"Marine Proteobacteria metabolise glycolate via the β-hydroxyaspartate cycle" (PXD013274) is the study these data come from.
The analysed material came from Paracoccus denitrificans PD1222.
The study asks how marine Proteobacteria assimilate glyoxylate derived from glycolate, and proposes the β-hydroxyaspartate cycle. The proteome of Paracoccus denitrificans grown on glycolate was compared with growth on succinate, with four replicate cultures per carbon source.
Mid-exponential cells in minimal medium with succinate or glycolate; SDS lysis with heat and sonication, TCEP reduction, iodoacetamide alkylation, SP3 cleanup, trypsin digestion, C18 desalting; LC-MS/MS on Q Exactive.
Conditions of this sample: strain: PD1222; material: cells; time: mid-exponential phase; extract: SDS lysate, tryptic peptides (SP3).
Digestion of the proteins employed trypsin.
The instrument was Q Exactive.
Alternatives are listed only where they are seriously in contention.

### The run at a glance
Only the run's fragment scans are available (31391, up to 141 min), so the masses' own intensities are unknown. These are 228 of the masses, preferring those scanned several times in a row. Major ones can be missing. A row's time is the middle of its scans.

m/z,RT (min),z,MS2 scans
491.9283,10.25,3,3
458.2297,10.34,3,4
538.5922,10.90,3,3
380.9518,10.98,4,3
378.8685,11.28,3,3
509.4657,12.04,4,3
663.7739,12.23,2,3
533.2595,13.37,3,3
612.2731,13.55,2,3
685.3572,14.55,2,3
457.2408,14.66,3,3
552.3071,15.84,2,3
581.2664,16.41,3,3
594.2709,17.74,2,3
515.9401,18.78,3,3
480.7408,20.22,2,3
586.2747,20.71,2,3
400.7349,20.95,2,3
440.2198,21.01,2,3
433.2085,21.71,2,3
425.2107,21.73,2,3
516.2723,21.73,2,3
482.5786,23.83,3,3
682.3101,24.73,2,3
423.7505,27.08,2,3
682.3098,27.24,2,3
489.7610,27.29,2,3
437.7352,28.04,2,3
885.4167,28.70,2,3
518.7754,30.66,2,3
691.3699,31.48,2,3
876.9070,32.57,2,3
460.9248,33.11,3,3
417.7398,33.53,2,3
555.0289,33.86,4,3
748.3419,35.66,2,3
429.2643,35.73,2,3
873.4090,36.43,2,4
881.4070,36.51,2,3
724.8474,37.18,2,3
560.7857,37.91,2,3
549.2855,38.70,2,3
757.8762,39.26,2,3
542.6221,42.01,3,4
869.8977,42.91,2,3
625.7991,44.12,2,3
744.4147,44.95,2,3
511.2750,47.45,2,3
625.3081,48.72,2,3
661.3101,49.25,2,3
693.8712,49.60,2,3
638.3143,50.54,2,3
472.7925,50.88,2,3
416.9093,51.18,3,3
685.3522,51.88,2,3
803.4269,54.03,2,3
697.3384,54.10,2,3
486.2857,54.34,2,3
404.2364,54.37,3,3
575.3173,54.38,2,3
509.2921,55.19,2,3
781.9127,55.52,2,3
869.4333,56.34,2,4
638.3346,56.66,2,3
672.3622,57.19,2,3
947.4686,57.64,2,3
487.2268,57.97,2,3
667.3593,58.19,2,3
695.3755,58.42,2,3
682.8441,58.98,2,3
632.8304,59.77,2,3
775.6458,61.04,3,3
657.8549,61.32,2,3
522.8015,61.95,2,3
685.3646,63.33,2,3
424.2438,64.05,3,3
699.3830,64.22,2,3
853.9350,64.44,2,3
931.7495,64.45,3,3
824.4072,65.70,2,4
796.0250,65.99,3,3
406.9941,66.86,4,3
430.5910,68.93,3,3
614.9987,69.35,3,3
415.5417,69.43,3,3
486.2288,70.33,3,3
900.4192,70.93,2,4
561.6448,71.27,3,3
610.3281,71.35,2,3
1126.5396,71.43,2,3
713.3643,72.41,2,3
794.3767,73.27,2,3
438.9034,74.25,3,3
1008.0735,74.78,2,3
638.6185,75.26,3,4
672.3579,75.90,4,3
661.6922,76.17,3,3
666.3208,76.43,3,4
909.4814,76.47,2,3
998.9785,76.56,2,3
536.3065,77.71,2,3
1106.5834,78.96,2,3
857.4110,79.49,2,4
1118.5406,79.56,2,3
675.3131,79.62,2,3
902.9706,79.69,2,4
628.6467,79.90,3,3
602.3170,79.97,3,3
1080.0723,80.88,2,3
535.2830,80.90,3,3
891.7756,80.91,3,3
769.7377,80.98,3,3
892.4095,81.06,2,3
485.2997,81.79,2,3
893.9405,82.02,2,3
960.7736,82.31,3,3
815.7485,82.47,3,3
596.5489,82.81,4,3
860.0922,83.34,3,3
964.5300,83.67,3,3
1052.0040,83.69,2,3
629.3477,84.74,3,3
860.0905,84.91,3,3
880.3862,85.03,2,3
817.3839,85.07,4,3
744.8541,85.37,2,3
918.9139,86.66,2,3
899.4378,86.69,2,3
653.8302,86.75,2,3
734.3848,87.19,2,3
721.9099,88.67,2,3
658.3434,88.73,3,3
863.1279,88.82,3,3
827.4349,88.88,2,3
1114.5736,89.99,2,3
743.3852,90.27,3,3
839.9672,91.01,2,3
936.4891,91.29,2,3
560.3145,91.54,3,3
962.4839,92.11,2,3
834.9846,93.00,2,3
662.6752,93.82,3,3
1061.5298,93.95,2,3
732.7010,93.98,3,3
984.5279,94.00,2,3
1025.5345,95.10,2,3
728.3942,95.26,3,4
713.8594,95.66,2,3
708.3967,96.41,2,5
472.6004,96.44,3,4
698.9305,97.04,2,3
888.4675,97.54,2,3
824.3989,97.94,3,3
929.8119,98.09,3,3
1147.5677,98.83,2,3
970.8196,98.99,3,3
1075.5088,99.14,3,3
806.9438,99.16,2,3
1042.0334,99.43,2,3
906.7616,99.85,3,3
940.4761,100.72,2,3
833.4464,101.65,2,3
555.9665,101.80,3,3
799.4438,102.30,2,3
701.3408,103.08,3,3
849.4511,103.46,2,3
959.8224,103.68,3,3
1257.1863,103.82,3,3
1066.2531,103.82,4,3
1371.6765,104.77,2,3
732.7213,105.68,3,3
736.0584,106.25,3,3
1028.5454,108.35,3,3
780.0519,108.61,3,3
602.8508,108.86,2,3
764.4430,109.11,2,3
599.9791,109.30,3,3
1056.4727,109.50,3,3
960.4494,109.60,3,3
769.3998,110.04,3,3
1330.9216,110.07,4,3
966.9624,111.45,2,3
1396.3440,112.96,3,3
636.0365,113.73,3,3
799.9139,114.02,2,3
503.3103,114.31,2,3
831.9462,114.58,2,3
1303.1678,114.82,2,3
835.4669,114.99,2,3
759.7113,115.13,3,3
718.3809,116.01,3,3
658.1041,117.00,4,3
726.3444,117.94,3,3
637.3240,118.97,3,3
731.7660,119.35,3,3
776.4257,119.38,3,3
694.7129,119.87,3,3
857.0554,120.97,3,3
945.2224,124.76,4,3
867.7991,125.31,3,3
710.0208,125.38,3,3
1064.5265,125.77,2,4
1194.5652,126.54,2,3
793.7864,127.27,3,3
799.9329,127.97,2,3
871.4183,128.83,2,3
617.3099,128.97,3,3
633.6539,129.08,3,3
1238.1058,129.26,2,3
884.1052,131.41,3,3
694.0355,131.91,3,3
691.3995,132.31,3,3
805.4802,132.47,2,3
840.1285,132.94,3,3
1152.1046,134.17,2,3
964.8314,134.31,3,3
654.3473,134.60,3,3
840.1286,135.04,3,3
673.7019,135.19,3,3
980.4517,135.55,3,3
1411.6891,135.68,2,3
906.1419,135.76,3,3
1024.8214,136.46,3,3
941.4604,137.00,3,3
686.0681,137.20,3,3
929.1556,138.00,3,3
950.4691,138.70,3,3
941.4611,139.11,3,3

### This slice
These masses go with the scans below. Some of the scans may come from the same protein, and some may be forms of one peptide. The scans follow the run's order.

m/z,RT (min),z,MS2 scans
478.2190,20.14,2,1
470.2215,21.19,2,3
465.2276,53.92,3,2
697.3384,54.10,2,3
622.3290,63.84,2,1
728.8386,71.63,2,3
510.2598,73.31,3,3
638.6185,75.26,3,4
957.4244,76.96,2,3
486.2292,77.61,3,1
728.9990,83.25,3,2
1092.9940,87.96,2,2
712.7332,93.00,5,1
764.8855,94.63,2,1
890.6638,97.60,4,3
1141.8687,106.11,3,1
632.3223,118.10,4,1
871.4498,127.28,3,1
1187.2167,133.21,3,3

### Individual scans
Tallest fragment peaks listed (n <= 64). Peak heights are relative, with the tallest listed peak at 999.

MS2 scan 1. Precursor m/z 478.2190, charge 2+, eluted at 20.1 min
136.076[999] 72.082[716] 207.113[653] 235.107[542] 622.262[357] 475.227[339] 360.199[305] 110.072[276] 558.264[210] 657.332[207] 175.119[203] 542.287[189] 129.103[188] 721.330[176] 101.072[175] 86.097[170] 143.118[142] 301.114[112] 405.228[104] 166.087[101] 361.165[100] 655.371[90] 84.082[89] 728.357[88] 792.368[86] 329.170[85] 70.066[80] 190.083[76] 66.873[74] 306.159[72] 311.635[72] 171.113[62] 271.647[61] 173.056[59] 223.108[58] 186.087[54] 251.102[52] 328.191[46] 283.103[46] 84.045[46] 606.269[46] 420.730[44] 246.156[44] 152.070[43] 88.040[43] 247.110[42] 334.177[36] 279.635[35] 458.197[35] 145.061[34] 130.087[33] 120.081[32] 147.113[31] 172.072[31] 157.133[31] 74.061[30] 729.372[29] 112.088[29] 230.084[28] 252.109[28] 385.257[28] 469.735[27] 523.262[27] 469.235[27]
Ions assigned: 72.08 -> imm(V), 88.04 -> imm(D), 112.09 -> imm(R-17), 136.08 -> imm(Y), 143.12 -> AV-28 internal, 171.11 -> AV internal, 175.12 -> y1, 186.09 -> NA internal, 207.11 -> a2, 235.11 -> b2, 246.16 -> y2, 247.11 -> VM(ox) internal, 279.64 -> y5-64^2, 311.64 -> y5^2, 329.17 -> y6-64^2, 334.18 -> b3, 360.20 -> y3, 361.17 -> y6^2, 458.20 -> y4-17, 475.23 -> y4, 558.26 -> y5-64, 622.26 -> y5, 657.33 -> y6-64, 721.33 -> y6, 792.37 -> y7
Top candidate: YAVM(ox)DNAR
How sure: 0.99
Not ruled out: none
Protein: Porin (porG, P95467)
Probable co-eluting peptide: DGQLHVMR, charge 2, m/z 478.24; its peaks: 173.06 -> b2, 301.11 -> b3, 306.16 -> y2, 405.23 -> y3, 542.29 -> y4, 655.37 -> y5

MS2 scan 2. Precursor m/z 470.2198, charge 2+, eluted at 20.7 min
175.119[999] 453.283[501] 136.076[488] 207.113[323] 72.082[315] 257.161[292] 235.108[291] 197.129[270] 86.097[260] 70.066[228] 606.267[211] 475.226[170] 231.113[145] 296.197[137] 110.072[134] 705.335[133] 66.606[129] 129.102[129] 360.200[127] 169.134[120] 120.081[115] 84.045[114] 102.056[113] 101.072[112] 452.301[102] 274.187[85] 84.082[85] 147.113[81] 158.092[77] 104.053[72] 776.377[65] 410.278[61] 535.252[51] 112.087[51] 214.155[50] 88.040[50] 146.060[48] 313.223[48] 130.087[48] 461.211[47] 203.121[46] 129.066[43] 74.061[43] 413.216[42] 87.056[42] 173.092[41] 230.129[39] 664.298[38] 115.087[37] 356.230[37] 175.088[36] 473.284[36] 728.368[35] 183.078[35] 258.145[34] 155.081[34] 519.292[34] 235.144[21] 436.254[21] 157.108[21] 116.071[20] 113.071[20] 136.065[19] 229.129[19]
Relative to scan 1, the neutral mass is about 16.00 Da lighter. Shared peaks include that scan's b2, y1, y3 and y4. Shifted by that mass: that scan's y5 to 606.27, y6 to 705.34, y7 to 776.38.
Ions assigned: 72.08 -> imm(V), 87.06 -> imm(N), 88.04 -> imm(D), 104.05 -> imm(M), 112.09 -> imm(R-17), 136.08 -> imm(Y), 157.11 -> y1-18, 158.09 -> y1-17, 175.12 -> y1, 207.11 -> a2, 229.13 -> y2-17, 235.11 -> b2, 360.20 -> y3, 475.23 -> y4, 606.27 -> y5, 705.34 -> y6, 776.38 -> y7
Top candidate: YAVMDNAR
How sure: 0.99
Not ruled out: none
Protein: Porin (porG, P95467)

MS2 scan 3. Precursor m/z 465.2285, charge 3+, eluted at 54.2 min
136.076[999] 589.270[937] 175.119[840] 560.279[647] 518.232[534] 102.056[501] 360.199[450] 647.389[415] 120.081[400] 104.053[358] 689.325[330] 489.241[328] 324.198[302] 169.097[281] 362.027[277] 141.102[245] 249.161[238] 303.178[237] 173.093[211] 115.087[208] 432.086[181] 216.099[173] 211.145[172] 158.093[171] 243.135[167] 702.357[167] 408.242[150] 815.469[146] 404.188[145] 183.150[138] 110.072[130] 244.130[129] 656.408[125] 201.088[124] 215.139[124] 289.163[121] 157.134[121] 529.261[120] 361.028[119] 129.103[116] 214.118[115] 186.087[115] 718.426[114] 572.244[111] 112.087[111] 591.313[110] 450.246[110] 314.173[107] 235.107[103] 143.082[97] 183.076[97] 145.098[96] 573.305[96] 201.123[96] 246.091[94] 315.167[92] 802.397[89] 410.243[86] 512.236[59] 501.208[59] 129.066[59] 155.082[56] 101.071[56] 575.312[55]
Ions assigned: 102.06 -> imm(E), 112.09 -> imm(R-17), 136.08 -> imm(Y), 158.09 -> y1-17, 175.12 -> y1, 216.10 -> b2, 314.17 -> LEA internal, 404.19 -> y3, 501.21 -> y4-17, 512.24 -> b5-17, 518.23 -> y4, 529.26 -> b5, 572.24 -> y5-17, 589.27 -> y5, 702.36 -> y6
Top candidate: TNLEAYIANNDR
How sure: 0.99
Not ruled out: none
Protein: Porin (porG, P95467)

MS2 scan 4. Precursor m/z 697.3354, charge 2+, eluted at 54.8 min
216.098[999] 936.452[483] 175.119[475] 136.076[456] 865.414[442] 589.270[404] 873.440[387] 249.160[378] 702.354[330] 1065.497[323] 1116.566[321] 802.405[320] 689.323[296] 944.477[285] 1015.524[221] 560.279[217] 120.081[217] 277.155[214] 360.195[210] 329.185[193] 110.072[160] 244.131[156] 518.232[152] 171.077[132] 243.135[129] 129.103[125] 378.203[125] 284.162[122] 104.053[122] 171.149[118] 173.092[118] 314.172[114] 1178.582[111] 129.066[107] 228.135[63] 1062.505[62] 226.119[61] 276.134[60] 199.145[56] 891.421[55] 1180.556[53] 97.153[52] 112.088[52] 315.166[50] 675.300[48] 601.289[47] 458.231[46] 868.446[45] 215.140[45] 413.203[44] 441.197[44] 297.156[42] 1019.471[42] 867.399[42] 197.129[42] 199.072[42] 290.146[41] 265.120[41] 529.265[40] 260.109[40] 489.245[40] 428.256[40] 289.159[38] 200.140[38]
Same neutral mass as scan 3, at another charge. The peaks in common include that scan's b2, b5, y1, y4, y5 and y6.
Ions assigned: 112.09 -> imm(R-17), 136.08 -> imm(Y), 175.12 -> y1, 199.07 -> b2-17, 200.14 -> NL-28 internal, 215.14 -> LE-28 internal, 216.10 -> b2, 228.14 -> NL internal, 243.14 -> LE internal, 290.15 -> y2, 314.17 -> LEA internal, 329.19 -> b3, 441.20 -> b4-17, 518.23 -> y4, 529.27 -> b5, 589.27 -> y5, 675.30 -> b6-17, 702.35 -> y6, 865.41 -> y7, 936.45 -> y8, 1065.50 -> y9, 1178.58 -> y10
Top candidate: TNLEAYIANNDR
How sure: 0.90
Not ruled out: none
Protein: Porin (porG, P95467)
Probable co-eluting peptide: LYTAAALEAEANR, charge 2, m/z 696.86; its peaks: 277.16 -> b2, 378.20 -> b3, 489.25 -> y4, 560.28 -> y5, 689.32 -> y6, 802.41 -> y7, 873.44 -> y8, 944.48 -> y9, 1015.52 -> y10, 1116.57 -> y11

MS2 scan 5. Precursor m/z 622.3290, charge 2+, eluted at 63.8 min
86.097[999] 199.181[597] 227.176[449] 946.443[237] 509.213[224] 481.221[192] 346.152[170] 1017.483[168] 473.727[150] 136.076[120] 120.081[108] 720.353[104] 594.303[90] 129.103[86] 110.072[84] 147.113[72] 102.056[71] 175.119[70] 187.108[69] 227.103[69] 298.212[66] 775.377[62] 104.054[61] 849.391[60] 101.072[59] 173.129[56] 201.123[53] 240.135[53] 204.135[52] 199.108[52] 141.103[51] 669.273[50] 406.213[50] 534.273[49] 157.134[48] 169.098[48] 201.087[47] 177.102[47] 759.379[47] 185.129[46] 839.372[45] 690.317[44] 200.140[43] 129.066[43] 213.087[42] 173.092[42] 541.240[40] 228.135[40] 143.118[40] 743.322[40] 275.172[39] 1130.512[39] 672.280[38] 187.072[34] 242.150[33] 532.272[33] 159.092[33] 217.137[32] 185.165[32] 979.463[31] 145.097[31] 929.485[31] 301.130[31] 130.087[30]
Ions assigned: 86.10 -> imm(L/I), 101.07 -> imm(Q), 102.06 -> imm(E), 104.05 -> imm(M), 129.07 -> AG internal, 129.10 -> y1-18, 130.09 -> y1-17, 141.10 -> AP-28 internal, 147.11 -> y1, 157.13 -> IA-28 internal, 159.09 -> imm(W), 169.10 -> AP internal, 185.13 -> IA internal, 187.11 -> y2-17, 199.11 -> PE-28 internal, 199.18 -> a2, 204.14 -> y2, 227.10 -> PE internal, 227.18 -> b2, 275.17 -> y3, 298.21 -> b3, 406.21 -> y4, 473.73 -> y8^2, 534.27 -> y5, 541.24 -> PEWQ internal, 672.28 -> PEWQM internal, 720.35 -> y6, 743.32 -> PEWQMA internal, 849.39 -> y7, 946.44 -> y8, 1017.48 -> y9
Top candidate: IIAPEWQMAGK
How sure: 0.99
Not ruled out: none
Protein: Peptidoglycan glycosyltransferase (Pden_4035, A1B9A7)

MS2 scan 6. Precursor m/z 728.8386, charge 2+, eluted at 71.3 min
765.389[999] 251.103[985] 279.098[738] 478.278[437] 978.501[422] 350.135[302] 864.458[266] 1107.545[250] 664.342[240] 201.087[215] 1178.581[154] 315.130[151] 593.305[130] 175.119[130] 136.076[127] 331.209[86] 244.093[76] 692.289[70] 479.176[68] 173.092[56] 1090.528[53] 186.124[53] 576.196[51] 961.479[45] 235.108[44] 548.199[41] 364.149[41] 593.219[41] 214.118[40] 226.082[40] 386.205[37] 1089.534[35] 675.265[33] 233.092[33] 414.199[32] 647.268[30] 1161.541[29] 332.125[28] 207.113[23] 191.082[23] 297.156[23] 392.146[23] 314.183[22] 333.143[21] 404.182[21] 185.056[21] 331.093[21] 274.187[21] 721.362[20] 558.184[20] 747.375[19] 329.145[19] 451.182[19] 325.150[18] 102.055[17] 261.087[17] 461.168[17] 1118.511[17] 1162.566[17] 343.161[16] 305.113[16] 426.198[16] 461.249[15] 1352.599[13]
Ions assigned: 102.06 -> imm(E), 136.08 -> imm(Y), 173.09 -> TA internal, 175.12 -> y1, 186.12 -> NV-28 internal, 201.09 -> AE internal, 207.11 -> YA-28 internal, 214.12 -> NV internal, 226.08 -> EN-18 internal, 235.11 -> YA internal, 244.09 -> EN internal, 251.10 -> a2, 261.09 -> b2-18, 274.19 -> y2, 279.10 -> b2, 314.18 -> y3-17, 315.13 -> AEN internal, 325.15 -> ENV-18 internal, 331.21 -> y3, 332.13 -> b3-18, 343.16 -> ENV internal, 350.14 -> b3, 364.15 -> YAE internal, 386.21 -> NVTA internal, 414.20 -> AENV internal, 451.18 -> a4, 461.17 -> b4-18, 461.25 -> y4-17, 478.28 -> y4, 479.18 -> b4, 576.20 -> b5-17, 593.22 -> b5, 593.31 -> y5, 664.34 -> y6, 675.27 -> b6-17, 692.29 -> b6, 747.38 -> y7-18, 765.39 -> y7, 864.46 -> y8, 961.48 -> y9-17, 978.50 -> y9, 1089.53 -> y10-18, 1107.55 -> y10, 1178.58 -> y11
Top candidate: DYAENVTADFGVR
How sure: 0.99
Not ruled out: none
Protein: Porin (porG, P95467)

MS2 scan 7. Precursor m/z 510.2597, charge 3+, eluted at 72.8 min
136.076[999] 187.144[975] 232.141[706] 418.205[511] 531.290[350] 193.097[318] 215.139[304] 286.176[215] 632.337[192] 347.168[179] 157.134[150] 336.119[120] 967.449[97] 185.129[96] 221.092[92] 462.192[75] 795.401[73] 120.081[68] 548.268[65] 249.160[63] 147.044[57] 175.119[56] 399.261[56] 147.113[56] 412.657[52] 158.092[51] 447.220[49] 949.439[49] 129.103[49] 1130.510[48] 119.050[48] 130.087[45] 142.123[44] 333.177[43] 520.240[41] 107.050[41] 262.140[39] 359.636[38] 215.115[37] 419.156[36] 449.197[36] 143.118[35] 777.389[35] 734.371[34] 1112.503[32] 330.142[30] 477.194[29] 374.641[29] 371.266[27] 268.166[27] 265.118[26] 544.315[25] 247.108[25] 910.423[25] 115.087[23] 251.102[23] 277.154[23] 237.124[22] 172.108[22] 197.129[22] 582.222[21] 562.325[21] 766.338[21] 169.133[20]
Ions assigned: 136.08 -> imm(Y), 157.13 -> IA-28 internal, 158.09 -> y1-17, 175.12 -> y1, 185.13 -> IA internal, 187.14 -> a2, 193.10 -> YG-28 internal, 197.13 -> b2-18, 215.12 -> y2-17, 215.14 -> b2, 221.09 -> YG internal, 232.14 -> y2, 237.12 -> YT-28 internal, 247.11 -> YT-18 internal, 249.16 -> LY-28 internal, 265.12 -> YT internal, 268.17 -> b3-18, 277.15 -> LY internal, 286.18 -> b3, 330.14 -> y3-17, 336.12 -> YGD internal, 347.17 -> y3, 371.27 -> a4, 399.26 -> b4, 418.21 -> y4, 531.29 -> y5, 544.32 -> b5-18, 562.33 -> b5, 632.34 -> y6, 734.37 -> b7, 777.39 -> y7-18, 795.40 -> y7, 910.42 -> y8, 949.44 -> y9-18, 967.45 -> y9, 1112.50 -> y10-18, 1130.51 -> y10
Top candidate: TIALYGDYTLADGR
How sure: 0.99
Not ruled out: none
Protein: Porin (porG, P95467)

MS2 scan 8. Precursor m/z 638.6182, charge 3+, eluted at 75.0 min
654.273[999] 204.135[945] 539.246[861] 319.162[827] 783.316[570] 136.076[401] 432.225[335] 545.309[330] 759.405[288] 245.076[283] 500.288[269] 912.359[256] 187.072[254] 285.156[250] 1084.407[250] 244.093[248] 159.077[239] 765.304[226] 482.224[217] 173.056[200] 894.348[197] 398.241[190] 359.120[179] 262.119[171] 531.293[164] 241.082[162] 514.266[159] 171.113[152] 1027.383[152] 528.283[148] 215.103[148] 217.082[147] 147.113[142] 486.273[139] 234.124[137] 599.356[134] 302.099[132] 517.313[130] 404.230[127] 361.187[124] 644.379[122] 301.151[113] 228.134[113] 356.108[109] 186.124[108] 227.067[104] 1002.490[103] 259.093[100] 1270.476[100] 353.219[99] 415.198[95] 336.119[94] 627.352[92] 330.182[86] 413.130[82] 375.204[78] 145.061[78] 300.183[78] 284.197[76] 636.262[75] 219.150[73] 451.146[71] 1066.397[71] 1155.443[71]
Ions assigned: 136.08 -> imm(Y), 145.06 -> GD-28 internal, 147.11 -> y1, 159.08 -> DA-28 internal, 171.11 -> b2, 173.06 -> GD internal, 186.12 -> y2-18, 187.07 -> DA internal, 204.14 -> y2, 215.10 -> VD internal, 217.08 -> DE-28 internal, 227.07 -> DE-18 internal, 228.13 -> LN internal, 234.12 -> NF-28 internal, 241.08 -> EE-18 internal, 244.09 -> DAG internal, 245.08 -> DE internal, 259.09 -> EE internal, 262.12 -> NF internal, 284.20 -> b3, 285.16 -> GLN internal, 301.15 -> y3-18, 302.10 -> GDE internal, 319.16 -> y3, 336.12 -> DGY internal, 359.12 -> DAGD internal, 361.19 -> NFV internal, 375.20 -> LNF internal, 398.24 -> b4, 432.23 -> GLNF internal, 451.15 -> DGYD internal, 482.22 -> y4, 517.31 -> a5, 528.28 -> b5-17, 539.25 -> y5, 545.31 -> b5, 627.35 -> b6-17, 636.26 -> y6-18, 644.38 -> b6, 654.27 -> y6, 759.41 -> b7, 765.30 -> y7-18, 783.32 -> y7, 894.35 -> y8-18, 912.36 -> y8, 1002.49 -> b10, 1027.38 -> y9, 1066.40 -> y10-18, 1084.41 -> y10, 1155.44 -> y11, 1270.48 -> y12
Top candidate: IGLNFVDAGDEEDGYDGK
How sure: 0.99
Not ruled out: none
Protein: Porin (porG, P95467)

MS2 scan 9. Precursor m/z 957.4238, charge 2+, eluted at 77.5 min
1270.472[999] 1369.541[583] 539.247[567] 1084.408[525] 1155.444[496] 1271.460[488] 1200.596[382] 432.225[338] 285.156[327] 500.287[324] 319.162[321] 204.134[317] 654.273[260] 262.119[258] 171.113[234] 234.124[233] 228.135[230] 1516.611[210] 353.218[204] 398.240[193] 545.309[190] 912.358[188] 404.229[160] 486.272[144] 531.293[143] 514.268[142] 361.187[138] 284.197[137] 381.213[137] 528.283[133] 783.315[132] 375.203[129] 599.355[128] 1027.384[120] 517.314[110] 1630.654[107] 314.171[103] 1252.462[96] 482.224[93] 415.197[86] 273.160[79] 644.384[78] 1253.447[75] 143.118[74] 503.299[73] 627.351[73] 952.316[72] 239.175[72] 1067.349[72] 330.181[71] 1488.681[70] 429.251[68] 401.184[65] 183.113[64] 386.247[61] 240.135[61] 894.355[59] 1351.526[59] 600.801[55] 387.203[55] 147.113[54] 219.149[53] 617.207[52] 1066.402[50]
Same neutral mass as scan 8, at another charge, but 2 min later. The peaks in common include that scan's y5, y6, y7, y8, y9, y10, y11 and y12.
Ions assigned: 143.12 -> a2, 147.11 -> y1, 171.11 -> b2, 204.13 -> y2, 228.14 -> LN internal, 234.12 -> NF-28 internal, 262.12 -> NF internal, 284.20 -> b3, 285.16 -> GLN internal, 319.16 -> y3, 361.19 -> NFV internal, 375.20 -> LNF internal, 381.21 -> b4-17, 398.24 -> b4, 432.23 -> GLNF internal, 482.22 -> y4, 517.31 -> a5, 528.28 -> b5-17, 539.25 -> y5, 545.31 -> b5, 627.35 -> b6-17, 644.38 -> b6, 654.27 -> y6, 783.32 -> y7, 894.36 -> y8-18, 912.36 -> y8, 1027.38 -> y9, 1066.40 -> y10-18, 1084.41 -> y10, 1155.44 -> y11, 1252.46 -> y12-18, 1253.45 -> y12-17, 1270.47 -> y12, 1351.53 -> y13-18, 1369.54 -> y13, 1516.61 -> y14, 1630.65 -> y15
Top candidate: IGLNFVDAGDEEDGYDGK
How sure: 0.99
Not ruled out: none
Protein: Porin (porG, P95467)

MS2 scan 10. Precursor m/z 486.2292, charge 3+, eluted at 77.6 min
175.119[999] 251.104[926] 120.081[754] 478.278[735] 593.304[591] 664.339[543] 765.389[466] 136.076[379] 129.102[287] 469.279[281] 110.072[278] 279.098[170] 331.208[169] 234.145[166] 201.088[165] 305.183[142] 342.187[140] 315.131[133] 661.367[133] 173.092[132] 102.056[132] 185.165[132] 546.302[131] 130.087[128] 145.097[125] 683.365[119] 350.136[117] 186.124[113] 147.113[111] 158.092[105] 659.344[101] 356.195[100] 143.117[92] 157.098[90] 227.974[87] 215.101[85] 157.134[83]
The same neutral mass as scan 6, at another charge, but 6 min later. Recurring here: that scan's b2, b3, y1, y3, y4, y5, y6 and y7.
Ions assigned: 102.06 -> imm(E), 120.08 -> imm(F), 129.10 -> GV-28 internal, 136.08 -> imm(Y), 145.10 -> TA-28 internal, 157.10 -> GV internal, 158.09 -> y1-17, 173.09 -> TA internal, 175.12 -> y1, 201.09 -> AE internal, 251.10 -> a2, 279.10 -> b2, 315.13 -> AEN internal, 331.21 -> y3, 350.14 -> b3, 478.28 -> y4, 593.30 -> y5, 664.34 -> y6, 765.39 -> y7
Top candidate: DYAENVTADFGVR
How sure: 0.99
Not ruled out: none
Protein: Porin (porG, P95467)

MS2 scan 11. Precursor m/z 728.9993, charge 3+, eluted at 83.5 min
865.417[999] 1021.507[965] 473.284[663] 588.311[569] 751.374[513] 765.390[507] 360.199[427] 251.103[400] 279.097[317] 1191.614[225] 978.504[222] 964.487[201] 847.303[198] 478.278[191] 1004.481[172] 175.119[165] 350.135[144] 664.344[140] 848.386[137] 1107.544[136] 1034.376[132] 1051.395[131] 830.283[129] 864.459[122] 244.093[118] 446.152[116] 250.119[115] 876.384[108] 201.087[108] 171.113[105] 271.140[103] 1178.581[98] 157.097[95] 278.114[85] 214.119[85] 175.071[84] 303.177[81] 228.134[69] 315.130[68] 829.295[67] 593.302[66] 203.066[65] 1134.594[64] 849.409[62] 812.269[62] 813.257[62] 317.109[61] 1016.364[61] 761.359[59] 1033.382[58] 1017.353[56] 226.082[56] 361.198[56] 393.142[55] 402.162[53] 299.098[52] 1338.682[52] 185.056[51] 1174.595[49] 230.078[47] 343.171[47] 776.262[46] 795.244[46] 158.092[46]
Ions assigned: 157.10 -> GV internal, 158.09 -> y1-17, 171.11 -> GI internal, 175.07 -> a2, 175.12 -> y1, 185.06 -> b2-18, 203.07 -> b2, 214.12 -> VN internal, 226.08 -> NE-18 internal, 228.13 -> GIG internal, 230.08 -> DN internal, 244.09 -> NE internal, 250.12 -> NY-28 internal, 251.10 -> YD-28 internal, 271.14 -> GVN internal, 278.11 -> NY internal, 279.10 -> YD internal, 299.10 -> b3-18, 303.18 -> y3, 317.11 -> b3, 343.17 -> y4-17, 360.20 -> y4, 393.14 -> NYD internal, 402.16 -> TDNA internal, 446.15 -> b4, 473.28 -> y5, 588.31 -> y6, 751.37 -> y7, 829.30 -> b8-18, 830.28 -> b8-17, 847.30 -> b8, 848.39 -> y8-17, 865.42 -> y8, 964.49 -> y9, 1004.48 -> y10-17, 1021.51 -> y10, 1033.38 -> b10-18, 1034.38 -> b10-17, 1051.40 -> b10, 1134.59 -> y11, 1174.60 -> y12-17, 1191.61 -> y12, 1338.68 -> y13
Top candidate: DSNETDNAFGIGVNYDLGGAR
How sure: 0.99
Not ruled out: none
Protein: Porin (porG, P95467)

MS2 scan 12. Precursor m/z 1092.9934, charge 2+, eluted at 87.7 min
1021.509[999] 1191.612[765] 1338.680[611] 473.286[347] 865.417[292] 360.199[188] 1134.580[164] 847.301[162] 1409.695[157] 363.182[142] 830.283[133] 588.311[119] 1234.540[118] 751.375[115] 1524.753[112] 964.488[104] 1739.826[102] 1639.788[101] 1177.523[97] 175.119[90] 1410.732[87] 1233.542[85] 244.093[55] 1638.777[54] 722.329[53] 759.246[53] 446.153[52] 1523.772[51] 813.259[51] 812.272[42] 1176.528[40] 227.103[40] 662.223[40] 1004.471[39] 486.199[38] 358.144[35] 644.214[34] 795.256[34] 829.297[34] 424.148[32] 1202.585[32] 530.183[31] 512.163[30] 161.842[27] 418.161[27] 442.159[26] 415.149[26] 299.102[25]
The same neutral mass as scan 11, at another charge, but 4 min later. The peaks in common include that scan's y6, y7, y8, y9, y10, y11, y12 and y13.
Ions assigned: 175.12 -> y1, 244.09 -> NE internal, 299.10 -> b3-18, 360.20 -> y4, 446.15 -> b4, 473.29 -> y5, 530.18 -> b5-17, 588.31 -> y6, 644.21 -> b6-18, 662.22 -> b6, 751.38 -> y7, 759.25 -> b7-17, 829.30 -> b8-18, 830.28 -> b8-17, 847.30 -> b8, 865.42 -> y8, 964.49 -> y9, 1004.47 -> y10-17, 1021.51 -> y10, 1134.58 -> y11, 1191.61 -> y12, 1338.68 -> y13, 1409.70 -> y14, 1523.77 -> y15, 1638.78 -> y16, 1639.79 -> y16 iso1, 1739.83 -> y17
Top candidate: DSNETDNAFGIGVNYDLGGAR
How sure: 0.99
Not ruled out: none
Protein: Porin (porG, P95467)

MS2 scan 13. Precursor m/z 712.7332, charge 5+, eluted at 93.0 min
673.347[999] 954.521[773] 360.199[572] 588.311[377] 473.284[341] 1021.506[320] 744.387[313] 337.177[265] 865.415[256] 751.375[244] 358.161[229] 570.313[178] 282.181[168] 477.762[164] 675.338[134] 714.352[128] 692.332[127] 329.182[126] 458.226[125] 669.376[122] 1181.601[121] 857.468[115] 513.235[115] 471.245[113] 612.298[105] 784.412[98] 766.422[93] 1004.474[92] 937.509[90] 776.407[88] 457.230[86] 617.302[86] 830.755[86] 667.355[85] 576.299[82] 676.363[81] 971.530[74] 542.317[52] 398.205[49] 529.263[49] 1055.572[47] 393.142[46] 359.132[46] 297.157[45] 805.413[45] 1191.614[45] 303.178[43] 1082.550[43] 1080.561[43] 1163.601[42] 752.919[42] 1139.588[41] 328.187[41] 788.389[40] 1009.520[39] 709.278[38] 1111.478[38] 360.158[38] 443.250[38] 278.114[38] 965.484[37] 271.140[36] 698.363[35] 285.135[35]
Compared with scan 11, this peptide measures about 1374.65 Da heavier. The peaks in common include scan 11's y3, y4, y5, y6, y7, y8, y10 and y12.
Ions assigned: 271.14 -> GVN internal, 303.18 -> y3, 329.18 -> b3, 360.20 -> y4, 393.14 -> NYD internal, 458.23 -> b4, 473.28 -> y5, 529.26 -> b5, 588.31 -> y6, 692.33 -> b6, 751.38 -> y7, 788.39 -> b7-17, 805.41 -> b7, 865.42 -> y8, 1004.47 -> y10-17, 1021.51 -> y10, 1111.48 -> b20^2, 1191.61 -> y12
Top candidate: TNLEAYIANNDRDSNETDNAFGIGVNYDLGGAR
How sure: 0.90
Not ruled out: none
Protein: Porin (porG, P95467)

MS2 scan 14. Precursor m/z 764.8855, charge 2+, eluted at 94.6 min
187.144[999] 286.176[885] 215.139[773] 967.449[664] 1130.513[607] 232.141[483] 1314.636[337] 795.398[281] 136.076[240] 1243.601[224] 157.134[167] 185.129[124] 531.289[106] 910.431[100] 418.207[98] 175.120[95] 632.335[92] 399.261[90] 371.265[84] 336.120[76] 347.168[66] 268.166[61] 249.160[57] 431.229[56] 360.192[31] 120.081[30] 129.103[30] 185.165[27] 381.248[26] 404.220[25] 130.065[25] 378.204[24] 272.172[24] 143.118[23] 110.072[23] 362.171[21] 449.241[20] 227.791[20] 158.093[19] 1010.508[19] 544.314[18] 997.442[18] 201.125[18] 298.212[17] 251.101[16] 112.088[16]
The same neutral mass as scan 7, at another charge, but 22 min later. The peaks in common include scan 7's y3, y4, y5, y6, y7, y8, y9 and y10.
Ions assigned: 112.09 -> imm(R-17), 136.08 -> imm(Y), 157.13 -> IA-28 internal, 158.09 -> y1-17, 175.12 -> y1, 185.13 -> IA internal, 187.14 -> a2, 215.14 -> b2, 232.14 -> y2, 268.17 -> b3-18, 286.18 -> b3, 298.21 -> IAL internal, 336.12 -> YGD internal, 347.17 -> y3, 360.19 -> YTL-18 internal, 371.27 -> a4, 378.20 -> YTL internal, 381.25 -> b4-18, 399.26 -> b4, 418.21 -> y4, 449.24 -> YTLA internal, 531.29 -> y5, 544.31 -> b5-18, 632.34 -> y6, 795.40 -> y7, 910.43 -> y8, 967.45 -> y9, 1130.51 -> y10, 1243.60 -> y11, 1314.64 -> y12
Top candidate: TIALYGDYTLADGR
How sure: 0.99
Not ruled out: none
Protein: Porin (porG, P95467)

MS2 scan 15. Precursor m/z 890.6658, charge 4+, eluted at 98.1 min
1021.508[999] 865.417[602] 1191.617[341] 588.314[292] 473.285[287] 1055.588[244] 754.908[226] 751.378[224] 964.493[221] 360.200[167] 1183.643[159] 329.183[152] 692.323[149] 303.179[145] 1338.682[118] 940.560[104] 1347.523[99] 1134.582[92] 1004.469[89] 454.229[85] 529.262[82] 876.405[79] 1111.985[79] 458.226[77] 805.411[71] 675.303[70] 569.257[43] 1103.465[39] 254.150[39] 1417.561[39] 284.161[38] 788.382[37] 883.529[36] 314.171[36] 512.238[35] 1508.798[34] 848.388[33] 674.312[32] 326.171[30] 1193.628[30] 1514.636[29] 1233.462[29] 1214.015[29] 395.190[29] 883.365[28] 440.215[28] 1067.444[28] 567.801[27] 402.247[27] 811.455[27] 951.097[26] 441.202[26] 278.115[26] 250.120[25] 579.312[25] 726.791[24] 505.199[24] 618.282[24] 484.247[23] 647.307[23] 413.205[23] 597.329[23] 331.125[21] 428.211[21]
The same neutral mass as scan 13, in a different charge state, but 5 min later. Shared peaks include scan 13's y3, y4, y5, y6, y7, y8, y10 and y12.
Ions assigned: 250.12 -> NY-28 internal, 278.12 -> NY internal, 303.18 -> y3, 314.17 -> LEA internal, 329.18 -> b3, 331.13 -> SNE internal, 360.20 -> y4, 440.22 -> b4-18, 441.20 -> b4-17, 458.23 -> b4, 473.29 -> y5, 512.24 -> b5-17, 529.26 -> b5, 567.80 -> y11^2, 588.31 -> y6, 674.31 -> b6-18, 675.30 -> b6-17, 692.32 -> b6, 751.38 -> y7, 788.38 -> b7-17, 805.41 -> b7, 848.39 -> y8-17, 865.42 -> y8, 964.49 -> y9, 1021.51 -> y10, 1067.44 -> b19-17^2, 1191.62 -> y12, 1338.68 -> y13
Top candidate: TNLEAYIANNDRDSNETDNAFGIGVNYDLGGAR
How sure: 0.99
Not ruled out: none
Protein: Porin (porG, P95467)

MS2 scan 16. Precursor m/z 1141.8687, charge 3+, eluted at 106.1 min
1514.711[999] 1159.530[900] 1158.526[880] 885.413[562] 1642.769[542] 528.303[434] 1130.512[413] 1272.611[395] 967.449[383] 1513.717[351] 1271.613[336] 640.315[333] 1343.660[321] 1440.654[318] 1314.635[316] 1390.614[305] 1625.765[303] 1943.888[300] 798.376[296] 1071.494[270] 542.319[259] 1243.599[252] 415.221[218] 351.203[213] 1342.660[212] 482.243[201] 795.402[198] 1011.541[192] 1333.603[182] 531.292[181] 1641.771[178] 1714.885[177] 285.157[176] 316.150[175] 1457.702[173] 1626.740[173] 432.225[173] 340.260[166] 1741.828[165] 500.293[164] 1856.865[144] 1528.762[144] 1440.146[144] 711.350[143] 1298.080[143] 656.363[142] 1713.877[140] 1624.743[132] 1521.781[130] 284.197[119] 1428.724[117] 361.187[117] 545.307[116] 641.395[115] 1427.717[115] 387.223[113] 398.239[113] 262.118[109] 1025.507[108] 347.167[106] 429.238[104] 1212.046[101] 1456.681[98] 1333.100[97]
Against scan 9, this peptide measures about 1509.75 Da heavier. Recurring here: scan 9's b3, b4 and b5. Moved by the same mass: that scan's y2 to 1713.88 (y16 here).
Ions assigned: 284.20 -> b3, 285.16 -> GLN internal, 347.17 -> y3, 361.19 -> NFV internal, 398.24 -> b4, 432.23 -> GLNF internal, 531.29 -> y5, 545.31 -> b5, 795.40 -> y7, 967.45 -> y9, 1130.51 -> y10, 1243.60 -> y11, 1314.64 -> y12, 1333.10 -> y25^2, 1333.60 -> y25^2 iso1, 1390.61 -> y26^2, 1427.72 -> y13, 1428.72 -> y13 iso1, 1440.15 -> y27^2, 1440.65 -> y27^2 iso1, 1528.76 -> y14, 1713.88 -> y16, 1714.89 -> y16 iso1
Top candidate: IGLNFVDAGDEEDGYDGKTIALYGDYTLADGR
How sure: 0.90
Not ruled out: none
Protein: Porin (porG, P95467)
Probable co-eluting peptide: ILISDVQGNAISWSSAGTMGFK, charge 2, m/z 1141.58; its peaks: 340.26 -> b3, 351.20 -> y3, 482.24 -> y4, 542.32 -> b5, 640.32 -> y6, 711.35 -> y7, 798.38 -> y8, 885.41 -> y9, 1011.54 -> b10, 1071.49 -> y10, 1158.53 -> y11, 1271.61 -> y12, 1456.68 -> y14, 1513.72 -> y15, 1641.77 -> y16

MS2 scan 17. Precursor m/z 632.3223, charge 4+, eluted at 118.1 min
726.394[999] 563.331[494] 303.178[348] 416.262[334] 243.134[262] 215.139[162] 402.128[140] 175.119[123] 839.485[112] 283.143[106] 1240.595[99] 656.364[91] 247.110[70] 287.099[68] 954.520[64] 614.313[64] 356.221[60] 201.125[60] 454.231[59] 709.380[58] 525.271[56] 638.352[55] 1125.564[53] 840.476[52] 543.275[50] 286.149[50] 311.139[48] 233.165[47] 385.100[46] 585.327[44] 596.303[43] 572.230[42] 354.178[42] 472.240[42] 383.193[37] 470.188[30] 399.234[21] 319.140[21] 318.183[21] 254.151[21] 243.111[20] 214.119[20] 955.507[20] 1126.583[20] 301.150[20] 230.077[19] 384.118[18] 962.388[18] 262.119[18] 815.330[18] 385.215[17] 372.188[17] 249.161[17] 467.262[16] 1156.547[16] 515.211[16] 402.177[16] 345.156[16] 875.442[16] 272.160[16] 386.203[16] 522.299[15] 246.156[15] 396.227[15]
Ions assigned: 175.12 -> y1, 201.13 -> LS internal, 214.12 -> AAA internal, 215.14 -> a2, 230.08 -> ND internal, 243.11 -> NGA internal, 243.13 -> b2, 246.16 -> y2, 254.15 -> LSA-18 internal, 262.12 -> FN internal, 272.16 -> LSA internal, 283.14 -> YF-28 internal, 286.15 -> y3-17, 287.10 -> DGN internal, 301.15 -> SAAA internal, 303.18 -> y3, 311.14 -> YF internal, 318.18 -> FLG internal, 319.14 -> FNG internal, 356.22 -> b3, 399.23 -> y4-17, 402.13 -> DGND internal, 416.26 -> y4, 563.33 -> y5, 585.33 -> b6, 638.35 -> b7-18, 656.36 -> b7, 709.38 -> b8-18, 726.39 -> y6, 839.49 -> y7, 1125.56 -> y10, 1240.60 -> y11
Top candidate: LELSAAAAFNGAGIDGNDIYFLGAR
How sure: 0.99
Not ruled out: none
Protein: Porin (porG, P95467)

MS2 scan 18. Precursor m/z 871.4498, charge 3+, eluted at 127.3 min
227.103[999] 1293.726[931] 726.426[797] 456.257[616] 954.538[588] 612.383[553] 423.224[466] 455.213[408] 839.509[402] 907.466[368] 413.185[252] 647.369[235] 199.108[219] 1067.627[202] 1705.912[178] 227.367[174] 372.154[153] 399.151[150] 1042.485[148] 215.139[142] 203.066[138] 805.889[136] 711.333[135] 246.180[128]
Ions assigned: 199.11 -> PE-28 internal, 227.10 -> PE internal, 413.19 -> PEW internal, 423.22 -> PEPV internal, 455.21 -> PELD internal, 612.38 -> y5, 647.37 -> y11^2, 711.33 -> b7, 726.43 -> y6, 839.51 -> y7, 907.47 -> b9, 954.54 -> y8, 1067.63 -> y9, 1293.73 -> y11, 1705.91 -> y14
Top candidate: AIDGQPEPVPEWPELDINPLNLR
How sure: 0.90
Not ruled out: none
Protein: Peptidoglycan glycosyltransferase (Pden_4035, A1B9A7)

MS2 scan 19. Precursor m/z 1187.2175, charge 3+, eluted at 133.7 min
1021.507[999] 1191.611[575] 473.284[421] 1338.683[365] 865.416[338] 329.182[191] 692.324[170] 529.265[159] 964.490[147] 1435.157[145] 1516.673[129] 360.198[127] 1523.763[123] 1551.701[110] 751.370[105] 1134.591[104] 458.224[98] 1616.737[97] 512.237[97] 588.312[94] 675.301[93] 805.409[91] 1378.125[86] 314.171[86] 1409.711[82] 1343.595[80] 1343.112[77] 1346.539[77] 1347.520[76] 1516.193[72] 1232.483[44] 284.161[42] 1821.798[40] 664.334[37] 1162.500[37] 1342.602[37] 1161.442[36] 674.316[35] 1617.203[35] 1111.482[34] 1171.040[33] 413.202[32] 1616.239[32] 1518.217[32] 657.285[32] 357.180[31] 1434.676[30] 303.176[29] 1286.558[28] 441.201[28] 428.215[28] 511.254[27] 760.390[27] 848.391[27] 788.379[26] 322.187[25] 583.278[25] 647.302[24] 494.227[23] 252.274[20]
The same neutral mass as scan 13, in a different charge state, but 41 min later. The peaks in common include that scan's y3, y4, y5, y6, y7, y8, y10 and y12.
Ions assigned: 303.18 -> y3, 314.17 -> LEA internal, 329.18 -> b3, 357.18 -> NLE internal, 360.20 -> y4, 428.22 -> NLEA internal, 441.20 -> b4-17, 458.22 -> b4, 473.28 -> y5, 511.25 -> y10^2, 512.24 -> b5-17, 529.27 -> b5, 588.31 -> y6, 664.33 -> a6, 674.32 -> b6-18, 675.30 -> b6-17, 692.32 -> b6, 751.37 -> y7, 788.38 -> b7-17, 805.41 -> b7, 848.39 -> y8-17, 865.42 -> y8, 964.49 -> y9, 1021.51 -> y10, 1111.48 -> b20^2, 1134.59 -> y11, 1171.04 -> y22^2, 1191.61 -> y12, 1338.68 -> y13, 1342.60 -> y25^2, 1343.11 -> y25^2 iso1, 1378.13 -> y26^2, 1409.71 -> y14, 1434.68 -> y27^2, 1516.19 -> y28^2, 1523.76 -> y15, 1551.70 -> y29^2, 1616.24 -> y30^2, 1616.74 -> y30^2 iso1
Top candidate: TNLEAYIANNDRDSNETDNAFGIGVNYDLGGAR
How sure: 0.99
Not ruled out: none
Protein: Porin (porG, P95467)

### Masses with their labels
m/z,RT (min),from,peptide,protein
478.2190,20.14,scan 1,YAVM(ox)DNAR,porG
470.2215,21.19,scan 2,YAVMDNAR,porG
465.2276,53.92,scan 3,TNLEAYIANNDR,porG
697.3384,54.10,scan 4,TNLEAYIANNDR,porG
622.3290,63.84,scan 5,IIAPEWQMAGK,Peptidoglycan glycosyltransferase (A1B9A7)
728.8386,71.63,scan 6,DYAENVTADFGVR,porG
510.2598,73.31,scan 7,TIALYGDYTLADGR,porG
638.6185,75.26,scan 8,IGLNFVDAGDEEDGYDGK,porG
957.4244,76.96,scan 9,IGLNFVDAGDEEDGYDGK,porG
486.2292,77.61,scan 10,DYAENVTADFGVR,porG
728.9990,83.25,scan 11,DSNETDNAFGIGVNYDLGGAR,porG
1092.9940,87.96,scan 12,DSNETDNAFGIGVNYDLGGAR,porG
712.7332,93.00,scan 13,TNLEAYIANNDRDSNETDNAFGIGVNYDLGGAR,porG
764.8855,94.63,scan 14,TIALYGDYTLADGR,porG
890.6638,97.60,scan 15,TNLEAYIANNDRDSNETDNAFGIGVNYDLGGAR,porG
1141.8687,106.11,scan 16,IGLNFVDAGDEEDGYDGKTIALYGDYTLADGR,porG
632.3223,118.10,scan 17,LELSAAAAFNGAGIDGNDIYFLGAR,porG
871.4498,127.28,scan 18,AIDGQPEPVPEWPELDINPLNLR,Peptidoglycan glycosyltransferase (A1B9A7)
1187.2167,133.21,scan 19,TNLEAYIANNDRDSNETDNAFGIGVNYDLGGAR,porG

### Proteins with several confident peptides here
- Scans 1, 2, 3, 4, 6, 7, 8, 9, 10, 11, 12, 13, 14, 15, 16, 17 and 19: 9 peptides of Porin (porG, P95467). These scans cover residues 195-292 and 300-312 of its 315 residues.
- Scans 5 and 18: 2 peptides of Peptidoglycan glycosyltransferase (Pden_4035, A1B9A7). These scans cover residues 480-502 and 524-534 of its 647 residues.